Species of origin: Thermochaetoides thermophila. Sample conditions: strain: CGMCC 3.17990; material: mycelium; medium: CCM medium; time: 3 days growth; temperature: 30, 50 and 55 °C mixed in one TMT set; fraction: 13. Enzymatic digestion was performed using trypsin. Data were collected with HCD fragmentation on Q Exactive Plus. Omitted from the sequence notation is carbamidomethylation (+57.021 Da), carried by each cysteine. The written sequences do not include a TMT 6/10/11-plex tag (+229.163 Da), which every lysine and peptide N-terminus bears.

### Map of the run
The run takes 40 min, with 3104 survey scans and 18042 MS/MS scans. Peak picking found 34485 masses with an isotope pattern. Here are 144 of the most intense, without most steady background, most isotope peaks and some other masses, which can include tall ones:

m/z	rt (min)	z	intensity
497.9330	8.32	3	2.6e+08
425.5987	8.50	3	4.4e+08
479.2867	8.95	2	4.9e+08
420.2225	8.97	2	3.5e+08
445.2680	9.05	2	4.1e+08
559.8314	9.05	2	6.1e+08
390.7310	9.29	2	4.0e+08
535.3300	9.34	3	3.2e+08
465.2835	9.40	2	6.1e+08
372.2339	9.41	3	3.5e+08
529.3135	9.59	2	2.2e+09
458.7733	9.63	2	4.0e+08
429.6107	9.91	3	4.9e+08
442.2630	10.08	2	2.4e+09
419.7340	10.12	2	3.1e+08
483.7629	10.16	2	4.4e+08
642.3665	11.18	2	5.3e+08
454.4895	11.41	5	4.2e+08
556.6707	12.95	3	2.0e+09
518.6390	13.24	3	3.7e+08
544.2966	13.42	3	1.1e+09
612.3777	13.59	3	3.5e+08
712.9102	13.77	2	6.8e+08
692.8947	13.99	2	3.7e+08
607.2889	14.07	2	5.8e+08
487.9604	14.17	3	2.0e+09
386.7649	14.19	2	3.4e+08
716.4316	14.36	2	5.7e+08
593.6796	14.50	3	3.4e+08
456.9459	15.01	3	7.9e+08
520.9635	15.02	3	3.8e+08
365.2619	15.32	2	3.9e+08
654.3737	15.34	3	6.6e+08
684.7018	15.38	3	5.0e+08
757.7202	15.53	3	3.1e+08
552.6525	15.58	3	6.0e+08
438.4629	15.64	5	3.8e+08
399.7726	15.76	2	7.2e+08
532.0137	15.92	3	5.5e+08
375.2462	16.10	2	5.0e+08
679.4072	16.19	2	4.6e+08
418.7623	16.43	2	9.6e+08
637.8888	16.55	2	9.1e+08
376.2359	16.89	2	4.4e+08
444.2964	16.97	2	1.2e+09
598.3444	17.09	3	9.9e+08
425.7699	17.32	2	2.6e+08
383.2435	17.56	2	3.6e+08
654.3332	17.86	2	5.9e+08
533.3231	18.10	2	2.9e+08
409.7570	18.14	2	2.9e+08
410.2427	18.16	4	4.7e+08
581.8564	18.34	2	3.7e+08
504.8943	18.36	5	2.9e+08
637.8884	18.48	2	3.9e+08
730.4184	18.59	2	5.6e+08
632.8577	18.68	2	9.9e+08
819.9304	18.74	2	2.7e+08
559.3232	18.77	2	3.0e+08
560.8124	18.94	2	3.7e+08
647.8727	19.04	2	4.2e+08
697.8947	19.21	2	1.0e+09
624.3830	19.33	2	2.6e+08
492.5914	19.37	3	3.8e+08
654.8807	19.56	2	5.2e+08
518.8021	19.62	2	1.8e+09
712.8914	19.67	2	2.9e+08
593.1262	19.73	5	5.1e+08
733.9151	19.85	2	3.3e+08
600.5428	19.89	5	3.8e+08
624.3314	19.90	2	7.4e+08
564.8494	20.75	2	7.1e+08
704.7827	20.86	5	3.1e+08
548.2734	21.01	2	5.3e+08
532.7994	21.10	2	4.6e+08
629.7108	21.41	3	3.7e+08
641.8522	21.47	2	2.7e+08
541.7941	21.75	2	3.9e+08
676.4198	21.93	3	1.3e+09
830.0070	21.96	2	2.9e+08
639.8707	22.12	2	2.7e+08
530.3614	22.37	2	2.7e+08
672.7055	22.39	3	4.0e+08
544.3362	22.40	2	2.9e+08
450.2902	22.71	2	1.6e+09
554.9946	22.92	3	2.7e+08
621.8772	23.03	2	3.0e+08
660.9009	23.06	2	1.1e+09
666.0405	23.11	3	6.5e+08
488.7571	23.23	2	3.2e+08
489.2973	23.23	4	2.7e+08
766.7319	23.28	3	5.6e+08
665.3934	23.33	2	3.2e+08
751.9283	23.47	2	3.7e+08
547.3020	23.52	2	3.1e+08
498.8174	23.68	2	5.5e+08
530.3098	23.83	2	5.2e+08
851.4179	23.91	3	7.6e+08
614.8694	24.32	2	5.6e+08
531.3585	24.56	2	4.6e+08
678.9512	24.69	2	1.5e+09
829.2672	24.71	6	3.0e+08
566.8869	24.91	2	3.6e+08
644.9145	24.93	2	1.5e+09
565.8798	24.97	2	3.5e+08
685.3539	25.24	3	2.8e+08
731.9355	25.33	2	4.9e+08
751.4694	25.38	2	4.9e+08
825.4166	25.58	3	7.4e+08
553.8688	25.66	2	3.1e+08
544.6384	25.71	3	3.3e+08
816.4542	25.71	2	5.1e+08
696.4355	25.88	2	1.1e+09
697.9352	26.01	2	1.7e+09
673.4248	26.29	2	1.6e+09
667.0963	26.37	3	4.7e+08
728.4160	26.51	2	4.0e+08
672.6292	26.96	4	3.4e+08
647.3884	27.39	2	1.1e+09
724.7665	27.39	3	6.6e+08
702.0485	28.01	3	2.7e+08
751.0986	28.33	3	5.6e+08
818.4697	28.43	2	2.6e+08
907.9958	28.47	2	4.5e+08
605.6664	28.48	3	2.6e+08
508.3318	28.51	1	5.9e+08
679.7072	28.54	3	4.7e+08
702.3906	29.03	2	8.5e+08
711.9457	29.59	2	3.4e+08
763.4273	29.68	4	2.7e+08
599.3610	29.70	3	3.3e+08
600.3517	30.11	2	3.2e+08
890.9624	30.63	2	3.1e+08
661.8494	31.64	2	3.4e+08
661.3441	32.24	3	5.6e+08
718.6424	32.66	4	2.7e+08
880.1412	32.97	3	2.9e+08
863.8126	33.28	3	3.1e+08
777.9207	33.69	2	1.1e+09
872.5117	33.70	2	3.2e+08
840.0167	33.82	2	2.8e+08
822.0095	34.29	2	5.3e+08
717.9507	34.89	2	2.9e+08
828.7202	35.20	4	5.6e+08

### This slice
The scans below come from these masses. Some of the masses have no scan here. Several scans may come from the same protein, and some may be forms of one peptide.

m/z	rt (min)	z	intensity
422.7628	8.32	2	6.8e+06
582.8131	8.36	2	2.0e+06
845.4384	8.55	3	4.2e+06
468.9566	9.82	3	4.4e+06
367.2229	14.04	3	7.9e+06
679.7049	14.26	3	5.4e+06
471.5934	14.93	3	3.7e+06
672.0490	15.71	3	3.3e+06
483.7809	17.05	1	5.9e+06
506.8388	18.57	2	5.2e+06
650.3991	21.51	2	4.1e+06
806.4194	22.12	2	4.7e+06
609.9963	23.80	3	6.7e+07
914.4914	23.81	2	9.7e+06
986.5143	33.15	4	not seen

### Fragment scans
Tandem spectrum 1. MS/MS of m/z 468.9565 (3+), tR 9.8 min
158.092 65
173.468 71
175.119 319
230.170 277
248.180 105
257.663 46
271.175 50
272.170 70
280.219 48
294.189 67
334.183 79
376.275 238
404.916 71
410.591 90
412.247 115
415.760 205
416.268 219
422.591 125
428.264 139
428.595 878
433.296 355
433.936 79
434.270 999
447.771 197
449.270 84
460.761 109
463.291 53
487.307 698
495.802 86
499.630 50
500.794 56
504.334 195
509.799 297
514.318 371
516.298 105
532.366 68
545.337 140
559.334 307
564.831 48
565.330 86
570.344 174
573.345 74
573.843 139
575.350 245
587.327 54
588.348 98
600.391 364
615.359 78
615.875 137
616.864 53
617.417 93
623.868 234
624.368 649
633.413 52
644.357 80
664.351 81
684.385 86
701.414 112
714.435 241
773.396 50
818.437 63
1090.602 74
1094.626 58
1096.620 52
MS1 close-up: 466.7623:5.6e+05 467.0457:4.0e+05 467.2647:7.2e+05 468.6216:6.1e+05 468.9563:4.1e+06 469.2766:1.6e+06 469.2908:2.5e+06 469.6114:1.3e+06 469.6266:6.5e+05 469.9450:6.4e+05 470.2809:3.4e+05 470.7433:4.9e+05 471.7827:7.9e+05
Proposed sequence: KQDSTVLR (secure, 98%)
Source protein: CDP-diacylglycerol--glycerol-3-phosphate 3-phosphatidyltransferase (CTHT_0027700, G0S776, Chaetomium thermophilum)
Fragment ions: y1-NH3+ 158.092; y1+ 175.119; whole tag 230.170; y2-NH3+ 271.175; b3++ 415.760; b5-H2O++ 500.794; b5++ 509.799; b6++ 559.334; y5+ 575.350; b7++ 615.875; y7+ 818.437

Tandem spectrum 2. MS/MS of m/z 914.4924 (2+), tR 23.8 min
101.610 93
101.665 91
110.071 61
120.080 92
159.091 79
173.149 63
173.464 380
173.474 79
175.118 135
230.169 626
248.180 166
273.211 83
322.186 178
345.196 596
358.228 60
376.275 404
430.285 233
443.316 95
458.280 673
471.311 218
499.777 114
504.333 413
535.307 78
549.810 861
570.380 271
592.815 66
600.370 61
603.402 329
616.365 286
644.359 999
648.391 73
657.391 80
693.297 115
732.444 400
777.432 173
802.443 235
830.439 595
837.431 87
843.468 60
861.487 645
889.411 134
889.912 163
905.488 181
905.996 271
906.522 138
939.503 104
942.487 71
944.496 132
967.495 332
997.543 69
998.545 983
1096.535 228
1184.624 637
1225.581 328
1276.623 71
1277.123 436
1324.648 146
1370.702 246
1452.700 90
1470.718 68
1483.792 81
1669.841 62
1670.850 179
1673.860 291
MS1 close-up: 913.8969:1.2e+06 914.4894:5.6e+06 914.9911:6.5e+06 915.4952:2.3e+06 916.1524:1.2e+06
Proposed sequence: DLWWHEEVQK (secure, 99%)
Source protein: Acetyl-coenzyme A synthetase (CTHT_0004420, G0RZW2, Chaetomium thermophilum)
Fragment ions: H immonium 110.071; W immonium 159.091; whole tag 230.169; b1+ 345.196; y1+ 376.275; a2+ 430.285; b2+ 458.280; y6++ 499.777; y2+ 504.333; y7++ 592.815; y3+ 603.402; a3+ 616.365; b3+ 644.359; y4+ 732.444; a4+ 802.443; b4+ 830.439; y5-H2O+ 843.468; y5+ 861.487; precursor-H2O++ 905.488; precursor-H2O++ iso1 905.996; a5+ 939.503; b5+ 967.495; y6+ 998.545; b6+ 1096.535; y7+ 1184.624; b7+ 1225.581; b8+ 1324.648; y8+ 1370.702; b9+ 1452.700; y9+ 1483.792

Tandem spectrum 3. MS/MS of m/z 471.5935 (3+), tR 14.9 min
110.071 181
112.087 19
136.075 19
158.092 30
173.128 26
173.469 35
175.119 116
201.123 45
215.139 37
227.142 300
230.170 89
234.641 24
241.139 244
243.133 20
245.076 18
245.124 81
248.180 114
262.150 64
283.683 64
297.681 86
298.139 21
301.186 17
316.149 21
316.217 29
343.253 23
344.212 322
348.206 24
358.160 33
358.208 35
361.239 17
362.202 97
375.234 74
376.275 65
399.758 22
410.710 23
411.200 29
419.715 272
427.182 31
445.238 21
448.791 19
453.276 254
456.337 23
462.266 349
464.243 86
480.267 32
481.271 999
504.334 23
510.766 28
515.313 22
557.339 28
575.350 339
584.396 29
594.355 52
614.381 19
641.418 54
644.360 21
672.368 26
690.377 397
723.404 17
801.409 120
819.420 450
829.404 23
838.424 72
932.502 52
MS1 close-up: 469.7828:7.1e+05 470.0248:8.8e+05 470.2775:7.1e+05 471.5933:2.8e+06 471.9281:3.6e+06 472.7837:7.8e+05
Proposed sequence: NHLEDLSISR (secure, 99%)
Source protein: Probable methionine--tRNA ligase, mitochondrial (CTHT_0061510, G0SFC0, Chaetomium thermophilum)
Fragment ions: H immonium 110.071; R-NH3 immonium 112.087; y1-NH3+ 158.092; LS-CO internal 173.128; y1+ 175.119; LS internal 201.123; LE-CO internal 215.139; whole tag 230.170; b2++ 241.139; LE internal 243.133; ED internal 245.076; y2-NH3+ 245.124; y2+ 262.150; b3++ 297.681; DLS-H2O internal 298.139; DLS internal 316.149; a1+ 316.217; b1+ 344.212; LED internal 358.160; y3-NH3+ 358.208; b4++ 362.202; y3+ 375.234; b5-H2O++ 410.710; b5-NH3++ 411.200; b5++ 419.715; y4-NH3+ 445.238; a2+ 453.276; y4+ 462.266; b2-NH3+ 464.243; b2+ 481.271; b7-H2O++ 510.766; y5-H2O+ 557.339; y5+ 575.350; b3+ 594.355; y6-H2O+ 672.368; y6+ 690.377; y7-H2O+ 801.409; y7+ 819.420; b5+ 838.424; y8+ 932.502

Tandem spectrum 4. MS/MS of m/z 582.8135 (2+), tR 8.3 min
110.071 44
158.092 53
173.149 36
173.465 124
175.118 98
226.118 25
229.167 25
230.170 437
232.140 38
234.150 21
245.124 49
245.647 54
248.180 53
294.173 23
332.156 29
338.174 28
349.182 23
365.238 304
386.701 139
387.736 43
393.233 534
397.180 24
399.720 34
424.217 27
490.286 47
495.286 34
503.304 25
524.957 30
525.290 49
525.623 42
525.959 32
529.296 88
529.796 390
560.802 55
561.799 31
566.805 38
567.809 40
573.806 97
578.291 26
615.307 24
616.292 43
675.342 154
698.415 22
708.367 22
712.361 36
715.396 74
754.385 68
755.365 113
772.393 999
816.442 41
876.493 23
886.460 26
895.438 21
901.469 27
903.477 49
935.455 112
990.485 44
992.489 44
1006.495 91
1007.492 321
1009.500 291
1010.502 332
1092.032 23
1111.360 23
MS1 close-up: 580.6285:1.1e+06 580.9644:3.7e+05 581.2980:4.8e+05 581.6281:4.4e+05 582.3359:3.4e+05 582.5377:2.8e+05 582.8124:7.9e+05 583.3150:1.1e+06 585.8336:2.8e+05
Proposed sequence: YPPQTSSR (secure, 99%)
Source protein: Sulfhydryl oxidase (CTHT_0000090, G0RXR2, Chaetomium thermophilum)
Fragment ions: y1-NH3+ 158.092; y1+ 175.118; PQ internal 226.118; whole tag 230.170; y2-NH3+ 245.124; y3-NH3+ 332.156; y6++ 338.174; y3+ 349.182; a1+ 365.238; y7++ 386.701; b1+ 393.233; PPQT internal 424.217; b2+ 490.286; precursor-H2O++ 573.806; y5+ 578.291; y6+ 675.342; b4+ 715.396; y7-H2O+ 754.385; y7-NH3+ 755.365; y7+ 772.393; b5+ 816.442; b6+ 903.477

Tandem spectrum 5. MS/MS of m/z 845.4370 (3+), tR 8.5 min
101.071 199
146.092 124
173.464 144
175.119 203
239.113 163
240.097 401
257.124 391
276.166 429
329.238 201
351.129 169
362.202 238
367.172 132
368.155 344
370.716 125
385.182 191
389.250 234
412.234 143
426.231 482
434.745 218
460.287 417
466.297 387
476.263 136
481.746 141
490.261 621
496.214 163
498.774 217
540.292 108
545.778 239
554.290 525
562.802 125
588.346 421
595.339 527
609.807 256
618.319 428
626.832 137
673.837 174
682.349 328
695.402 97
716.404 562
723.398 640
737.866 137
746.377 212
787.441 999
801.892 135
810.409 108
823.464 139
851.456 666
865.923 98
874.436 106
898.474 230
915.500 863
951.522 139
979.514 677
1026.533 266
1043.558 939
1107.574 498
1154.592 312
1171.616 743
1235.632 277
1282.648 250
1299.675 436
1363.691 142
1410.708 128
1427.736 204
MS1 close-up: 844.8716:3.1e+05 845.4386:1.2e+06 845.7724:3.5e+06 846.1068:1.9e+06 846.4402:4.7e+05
Proposed sequence: VHEQQQQQQQQQAQQAITR (secure, 99%)
Source protein: Glycosyltransferase family 28 N-terminal domain-containing protein (CTHT_0053400, G0SDY0, Chaetomium thermophilum)
Fragment ions: Q immonium 101.071; y1+ 175.119; QQ internal 257.124; y2+ 276.166; b1+ 329.238; b4++ 362.202; QQQ internal 385.182; y3+ 389.250; b5++ 426.231; y4+ 460.287; b2+ 466.297; b6-NH3++ 481.746; b6++ 490.261; b7-NH3++ 545.778; b7++ 554.290; y5+ 588.346; b3+ 595.339; b8-NH3++ 609.807; b8++ 618.319; b9-NH3++ 673.837; b9++ 682.349; a4+ 695.402; y6+ 716.404; b4+ 723.398; b10-NH3++ 737.866; b10++ 746.377; y7+ 787.441; b11-NH3++ 801.892; b11++ 810.409; a5+ 823.464; b5+ 851.456; b12-NH3++ 865.923; b12++ 874.436; y8-NH3+ 898.474; y8+ 915.500; a6+ 951.522; b6+ 979.514; y9-NH3+ 1026.533; y9+ 1043.558; b7+ 1107.574; y10-NH3+ 1154.592; y10+ 1171.616; b8+ 1235.632; y11-NH3+ 1282.648; y11+ 1299.675; b9+ 1363.691; y12-NH3+ 1410.708; y12+ 1427.736

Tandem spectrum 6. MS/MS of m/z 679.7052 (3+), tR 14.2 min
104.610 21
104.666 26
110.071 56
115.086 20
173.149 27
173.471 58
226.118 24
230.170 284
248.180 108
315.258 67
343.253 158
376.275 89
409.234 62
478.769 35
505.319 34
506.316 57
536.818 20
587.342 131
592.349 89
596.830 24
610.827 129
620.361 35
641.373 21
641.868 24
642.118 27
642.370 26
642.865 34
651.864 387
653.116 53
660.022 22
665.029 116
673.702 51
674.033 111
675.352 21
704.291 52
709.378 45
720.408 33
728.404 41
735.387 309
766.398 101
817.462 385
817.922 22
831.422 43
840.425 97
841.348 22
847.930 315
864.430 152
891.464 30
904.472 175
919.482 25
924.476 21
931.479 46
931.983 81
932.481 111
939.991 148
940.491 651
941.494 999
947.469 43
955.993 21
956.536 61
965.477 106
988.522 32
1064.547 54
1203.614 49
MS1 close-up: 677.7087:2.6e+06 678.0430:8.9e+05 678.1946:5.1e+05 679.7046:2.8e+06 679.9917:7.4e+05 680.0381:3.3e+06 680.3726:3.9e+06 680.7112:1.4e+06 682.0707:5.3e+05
Proposed sequence: LYNDETVRPQSEK (secure, 99%)
Source protein: Glycosyltransferase family 28 N-terminal domain-containing protein (CTHT_0053400, G0SDY0, Chaetomium thermophilum)
Fragment ions: PQ internal 226.118; whole tag 230.170; a1+ 315.258; b1+ 343.253; y1+ 376.275; y5++ 409.234; y6-NH3++ 478.769; y2+ 505.319; b2+ 506.316; y7++ 536.818; y8++ 587.342; y3+ 592.349; b8++ 610.827; b3+ 620.361; y9++ 651.864; precursor-H2O+++ 673.702; precursor-NH3+++ 674.033; y10++ 709.378; y4+ 720.408; b4+ 735.387; y11++ 766.398; y5+ 817.462; b12++ 831.422; y12++ 847.930; b5+ 864.430; b6-H2O+ 947.469; y6-NH3+ 956.536; b6+ 965.477; b7+ 1064.547; b8-NH3+ 1203.614

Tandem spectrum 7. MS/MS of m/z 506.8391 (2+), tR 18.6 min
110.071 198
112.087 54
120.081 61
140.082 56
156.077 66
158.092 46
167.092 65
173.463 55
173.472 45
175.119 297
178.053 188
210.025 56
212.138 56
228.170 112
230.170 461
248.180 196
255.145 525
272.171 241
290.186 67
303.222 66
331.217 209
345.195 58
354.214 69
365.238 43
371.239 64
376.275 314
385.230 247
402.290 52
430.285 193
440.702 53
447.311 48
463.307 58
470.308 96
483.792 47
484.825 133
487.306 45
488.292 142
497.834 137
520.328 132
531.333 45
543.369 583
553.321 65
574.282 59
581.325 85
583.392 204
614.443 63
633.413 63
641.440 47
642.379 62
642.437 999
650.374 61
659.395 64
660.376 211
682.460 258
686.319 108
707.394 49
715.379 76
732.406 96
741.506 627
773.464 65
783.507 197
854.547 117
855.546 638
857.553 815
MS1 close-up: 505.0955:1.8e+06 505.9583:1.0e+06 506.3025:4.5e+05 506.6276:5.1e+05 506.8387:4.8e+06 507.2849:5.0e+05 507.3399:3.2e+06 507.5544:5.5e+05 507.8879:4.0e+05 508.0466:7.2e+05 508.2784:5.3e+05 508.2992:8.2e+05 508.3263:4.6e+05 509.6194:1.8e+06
Proposed sequence: TVLVVPR (secure, 99%)
Source protein: Exocyst complex component Sec8 (CTHT_0061930, G0SE01, Chaetomium thermophilum)
Fragment ions: R-NH3 immonium 112.087; y1-NH3+ 158.092; y1+ 175.119; whole tag 230.170; y2-NH3+ 255.145; y2+ 272.171; a1+ 303.222; b1+ 331.217; y3-NH3+ 354.214; y3+ 371.239; a2+ 402.290; b2+ 430.285; y4+ 470.308; precursor-H2O++ 497.834; b3+ 543.369; y5+ 583.392; a4+ 614.443; b4+ 642.437; y6+ 682.460; b5+ 741.506

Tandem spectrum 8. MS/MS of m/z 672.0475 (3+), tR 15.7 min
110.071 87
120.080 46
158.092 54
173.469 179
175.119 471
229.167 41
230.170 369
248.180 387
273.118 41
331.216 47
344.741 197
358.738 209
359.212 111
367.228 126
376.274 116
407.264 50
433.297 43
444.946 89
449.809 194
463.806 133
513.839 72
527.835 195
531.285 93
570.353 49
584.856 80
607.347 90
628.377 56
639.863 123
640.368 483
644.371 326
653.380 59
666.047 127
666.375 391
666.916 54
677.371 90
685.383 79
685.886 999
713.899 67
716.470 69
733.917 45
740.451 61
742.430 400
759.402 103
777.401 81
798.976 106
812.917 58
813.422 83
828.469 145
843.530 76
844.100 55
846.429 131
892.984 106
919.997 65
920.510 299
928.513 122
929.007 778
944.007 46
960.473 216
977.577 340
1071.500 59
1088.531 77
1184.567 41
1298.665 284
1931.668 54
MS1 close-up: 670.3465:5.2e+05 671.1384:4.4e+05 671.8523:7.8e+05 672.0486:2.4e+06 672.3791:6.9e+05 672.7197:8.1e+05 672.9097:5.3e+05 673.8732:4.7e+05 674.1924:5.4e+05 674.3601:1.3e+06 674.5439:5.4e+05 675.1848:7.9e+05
Proposed sequence: EKPLQNSDIIQDR (secure, 99%)
Source protein: Exocyst complex component Sec8 (CTHT_0061930, G0SE01, Chaetomium thermophilum)
Fragment ions: y1-NH3+ 158.092; y1+ 175.119; whole tag 230.170; y2-NH3+ 273.118; a1+ 331.216; b2++ 358.738; b1+ 359.212; b3++ 407.264; b4++ 463.806; b5++ 527.835; y4+ 531.285; b6++ 584.856; b7++ 628.377; y5+ 644.371; precursor-H2O+++ 666.047; precursor-NH3+++ 666.375; b8-NH3++ 677.371; b8++ 685.886; b2+ 716.470; b9-NH3++ 733.917; b9++ 742.430; y6+ 759.402; b10++ 798.976; y12++ 828.469; y7+ 846.429; b12++ 920.510; y8+ 960.473; y9-NH3+ 1071.500; y9+ 1088.531; y11+ 1298.665

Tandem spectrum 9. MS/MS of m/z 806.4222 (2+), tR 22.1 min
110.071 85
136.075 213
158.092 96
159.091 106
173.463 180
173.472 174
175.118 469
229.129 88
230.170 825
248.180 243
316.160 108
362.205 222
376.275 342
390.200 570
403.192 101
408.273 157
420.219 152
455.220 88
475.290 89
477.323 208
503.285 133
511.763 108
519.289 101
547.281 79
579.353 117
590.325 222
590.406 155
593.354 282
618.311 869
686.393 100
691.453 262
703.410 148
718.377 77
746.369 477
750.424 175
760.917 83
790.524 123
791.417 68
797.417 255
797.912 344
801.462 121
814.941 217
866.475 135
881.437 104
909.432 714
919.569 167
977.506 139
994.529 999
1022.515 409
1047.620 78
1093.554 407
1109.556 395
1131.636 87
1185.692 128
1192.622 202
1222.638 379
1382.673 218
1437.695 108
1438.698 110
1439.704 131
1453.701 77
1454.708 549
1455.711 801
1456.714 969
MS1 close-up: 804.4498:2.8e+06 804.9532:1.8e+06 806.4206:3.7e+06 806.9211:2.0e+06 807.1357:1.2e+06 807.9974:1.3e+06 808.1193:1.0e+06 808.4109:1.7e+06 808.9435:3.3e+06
Proposed sequence: CIDQYIAVSSAR (secure, 99%)
Source protein: 26S proteasome regulatory subunit RPN2 (CTHT_0018170, G0S2R3, Chaetomium thermophilum)
Fragment ions: Y immonium 136.075; y1-NH3+ 158.092; y1+ 175.118; y2-NH3+ 229.129; whole tag 230.170; y3-NH3+ 316.160; a1+ 362.205; b1+ 390.200; y4-NH3+ 403.192; y4+ 420.219; a2+ 475.290; b2+ 503.285; y5+ 519.289; y6+ 590.325; b3+ 618.311; y7+ 703.410; a4+ 718.377; b4+ 746.369; precursor-H2O++ 797.417; precursor-NH3++ 797.912; y8+ 866.475; a5+ 881.437; b5+ 909.432; y9-NH3+ 977.506; y9+ 994.529; b6+ 1022.515; b7+ 1093.554; y10+ 1109.556; b8+ 1192.622; y11+ 1222.638
Likely co-fragmented peptide: IKDANGQWQEVTLTK [z=3] - y1+ 376.275; y2+ 477.323; y3+ 590.406; y4+ 691.453; y5+ 790.524; y6+ 919.569; y7+ 1047.620; b7+ 1185.692

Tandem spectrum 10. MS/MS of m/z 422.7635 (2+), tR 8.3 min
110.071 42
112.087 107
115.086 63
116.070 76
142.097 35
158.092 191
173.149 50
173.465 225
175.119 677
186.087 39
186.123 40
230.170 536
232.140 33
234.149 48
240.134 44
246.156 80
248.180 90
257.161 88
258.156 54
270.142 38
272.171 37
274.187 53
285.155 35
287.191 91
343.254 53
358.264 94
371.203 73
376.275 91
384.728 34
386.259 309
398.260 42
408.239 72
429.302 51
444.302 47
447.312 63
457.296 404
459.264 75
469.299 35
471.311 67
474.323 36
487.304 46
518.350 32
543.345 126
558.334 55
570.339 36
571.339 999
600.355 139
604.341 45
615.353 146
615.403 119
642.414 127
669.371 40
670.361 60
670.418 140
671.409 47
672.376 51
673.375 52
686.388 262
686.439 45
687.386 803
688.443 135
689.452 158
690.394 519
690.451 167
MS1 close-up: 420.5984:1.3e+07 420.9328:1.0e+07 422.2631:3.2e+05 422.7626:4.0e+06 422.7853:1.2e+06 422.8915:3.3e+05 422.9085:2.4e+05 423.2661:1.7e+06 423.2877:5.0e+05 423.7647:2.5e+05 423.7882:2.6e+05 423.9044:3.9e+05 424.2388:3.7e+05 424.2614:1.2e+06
Proposed sequence: GVAAAAR (uncertain, 50%)
Source protein: Exocyst complex component Sec8 (CTHT_0061930, G0SE01, Chaetomium thermophilum), if the peptide is right
Fragment ions: R-NH3 immonium 112.087; y1-NH3+ 158.092; y1+ 175.119; whole tag 230.170; y2+ 246.156; AAAA internal 285.155; b1+ 287.191; a2+ 358.264; y4-NH3+ 371.203; b2+ 386.259; a3+ 429.302; b3+ 457.296; y5+ 459.264; y6+ 558.334

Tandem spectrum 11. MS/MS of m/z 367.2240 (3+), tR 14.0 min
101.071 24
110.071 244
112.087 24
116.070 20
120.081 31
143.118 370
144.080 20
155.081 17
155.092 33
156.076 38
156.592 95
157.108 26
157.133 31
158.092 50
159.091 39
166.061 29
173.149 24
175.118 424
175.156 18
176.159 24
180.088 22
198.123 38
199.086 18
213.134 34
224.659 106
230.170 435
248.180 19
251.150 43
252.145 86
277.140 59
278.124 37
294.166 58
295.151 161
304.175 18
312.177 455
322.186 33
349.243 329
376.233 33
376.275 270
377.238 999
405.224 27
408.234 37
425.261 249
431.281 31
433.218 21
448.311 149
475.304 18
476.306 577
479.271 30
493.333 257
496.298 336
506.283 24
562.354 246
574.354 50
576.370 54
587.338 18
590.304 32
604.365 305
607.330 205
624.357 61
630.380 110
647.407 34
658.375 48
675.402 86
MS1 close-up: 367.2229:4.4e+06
Proposed sequence: FVQAIHR (secure, 99%)
Source protein: CDP-diacylglycerol--glycerol-3-phosphate 3-phosphatidyltransferase (CTHT_0027700, G0S776, Chaetomium thermophilum)
Fragment ions: Q immonium 101.071; H immonium 110.071; R-NH3 immonium 112.087; F immonium 120.081; y2++ 156.592; y1-H2O+ 157.108; y1-NH3+ 158.092; y1+ 175.118; y3++ 213.134; whole tag 230.170; IH internal 251.150; y2-H2O+ 294.166; y2-NH3+ 295.151; y2+ 312.177; AIH internal 322.186; a1+ 349.243; b1+ 377.238; y3-NH3+ 408.234; y3+ 425.261; a2+ 448.311; b2+ 476.306; y4-NH3+ 479.271; y4+ 496.298; a3+ 576.370; b3-NH3+ 587.338; b3+ 604.365; y5-NH3+ 607.330; y5+ 624.357; a4+ 647.407; b4-NH3+ 658.375; b4+ 675.402

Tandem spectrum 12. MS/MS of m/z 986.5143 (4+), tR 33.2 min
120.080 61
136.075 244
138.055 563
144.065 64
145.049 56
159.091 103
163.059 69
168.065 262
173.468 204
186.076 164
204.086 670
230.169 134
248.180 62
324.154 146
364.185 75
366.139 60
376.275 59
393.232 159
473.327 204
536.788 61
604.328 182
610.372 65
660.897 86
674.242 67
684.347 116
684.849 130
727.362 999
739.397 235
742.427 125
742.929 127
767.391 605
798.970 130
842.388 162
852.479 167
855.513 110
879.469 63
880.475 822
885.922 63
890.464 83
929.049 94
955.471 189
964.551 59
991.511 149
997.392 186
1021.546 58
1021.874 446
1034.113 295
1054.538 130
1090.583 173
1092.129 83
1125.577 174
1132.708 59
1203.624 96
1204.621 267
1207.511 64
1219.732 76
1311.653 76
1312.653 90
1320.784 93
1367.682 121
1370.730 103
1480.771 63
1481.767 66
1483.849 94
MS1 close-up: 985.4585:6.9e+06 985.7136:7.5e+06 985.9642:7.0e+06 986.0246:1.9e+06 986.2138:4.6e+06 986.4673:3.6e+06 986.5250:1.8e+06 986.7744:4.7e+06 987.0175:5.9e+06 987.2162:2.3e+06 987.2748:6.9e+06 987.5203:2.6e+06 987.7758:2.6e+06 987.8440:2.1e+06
Proposed sequence: YPNYIPPEPMNSEDPLFLLYTSGSTGKPK (probable, 90%)
Source protein: Acetyl-coenzyme A synthetase (CTHT_0004420, G0RZW2, Chaetomium thermophilum)
Fragment ions: F immonium 120.080; Y immonium 136.075; whole tag 230.169; PPE internal 324.154; y1+ 376.275; b1+ 393.232; y2+ 473.327; b3+ 604.328; y8++ 610.372; y9++ 660.897; PMNSED internal 674.242; a4+ 739.397; y10++ 742.427; y10++ iso1 742.929; b4+ 767.391; y11++ 798.970; a5+ 852.479; y12++ 855.513; b5+ 880.475; y13++ 929.049; y24+++ 1021.874; y15++ 1034.113; y7+ 1132.708; b8+ 1203.624; y8+ 1219.732; y9+ 1320.784; y21++ 1370.730; y10+ 1483.849

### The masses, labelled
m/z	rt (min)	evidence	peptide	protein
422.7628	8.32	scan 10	GVAAAAR (uncertain)	Exocyst complex component Sec8 (G0SE01), if the peptide is right
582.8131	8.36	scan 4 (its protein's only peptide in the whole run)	YPPQTSSR	Sulfhydryl oxidase (G0RXR2) (rests on one peptide)
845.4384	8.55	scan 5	VHEQQQQQQQQQAQQAITR	Glycosyltransferase family 28 N-terminal domain-containing protein (G0SDY0)
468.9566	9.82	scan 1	KQDSTVLR	CDP-diacylglycerol--glycerol-3-phosphate 3-phosphatidyltransferase (G0S776)
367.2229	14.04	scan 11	FVQAIHR	CDP-diacylglycerol--glycerol-3-phosphate 3-phosphatidyltransferase (G0S776)
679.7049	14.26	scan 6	LYNDETVRPQSEK	Glycosyltransferase family 28 N-terminal domain-containing protein (G0SDY0)
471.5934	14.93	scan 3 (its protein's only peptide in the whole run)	NHLEDLSISR	Probable methionine--tRNA ligase, mitochondrial (G0SFC0) (rests on one peptide)
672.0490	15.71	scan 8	EKPLQNSDIIQDR	Exocyst complex component Sec8 (G0SE01)
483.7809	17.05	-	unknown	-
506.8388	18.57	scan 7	TVLVVPR	Exocyst complex component Sec8 (G0SE01)
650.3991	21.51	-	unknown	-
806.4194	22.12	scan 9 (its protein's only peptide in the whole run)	CIDQYIAVSSAR	26S proteasome regulatory subunit RPN2 (G0S2R3) (rests on one peptide)
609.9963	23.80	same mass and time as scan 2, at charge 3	DLWWHEEVQK	Acetyl-coenzyme A synthetase (G0RZW2)
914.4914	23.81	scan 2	DLWWHEEVQK	Acetyl-coenzyme A synthetase (G0RZW2)
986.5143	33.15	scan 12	YPNYIPPEPMNSEDPLFLLYTSGSTGKPK	Acetyl-coenzyme A synthetase (G0RZW2)

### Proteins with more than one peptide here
- Scans 1 and 11: 2 peptides of CDP-diacylglycerol--glycerol-3-phosphate 3-phosphatidyltransferase (CTHT_0027700, G0S776, Chaetomium thermophilum). These scans cover residues 354-360 and 363-370 of its 480 residues.
- Scans 2 and 12: 2 peptides of Acetyl-coenzyme A synthetase (CTHT_0004420, G0RZW2, Chaetomium thermophilum). These scans cover residues 615-653 of its 1034 residues.
- Scans 5 and 6: 2 peptides of Glycosyltransferase family 28 N-terminal domain-containing protein (CTHT_0053400, G0SDY0, Chaetomium thermophilum). These scans cover residues 799-811 and 1047-1065 of its 1271 residues.
- Scans 7 and 8: 2 peptides of Exocyst complex component Sec8 (CTHT_0061930, G0SE01, Chaetomium thermophilum). These scans cover residues 555-561 and 784-796 of its 1126 residues. Scan 10 may belong here too.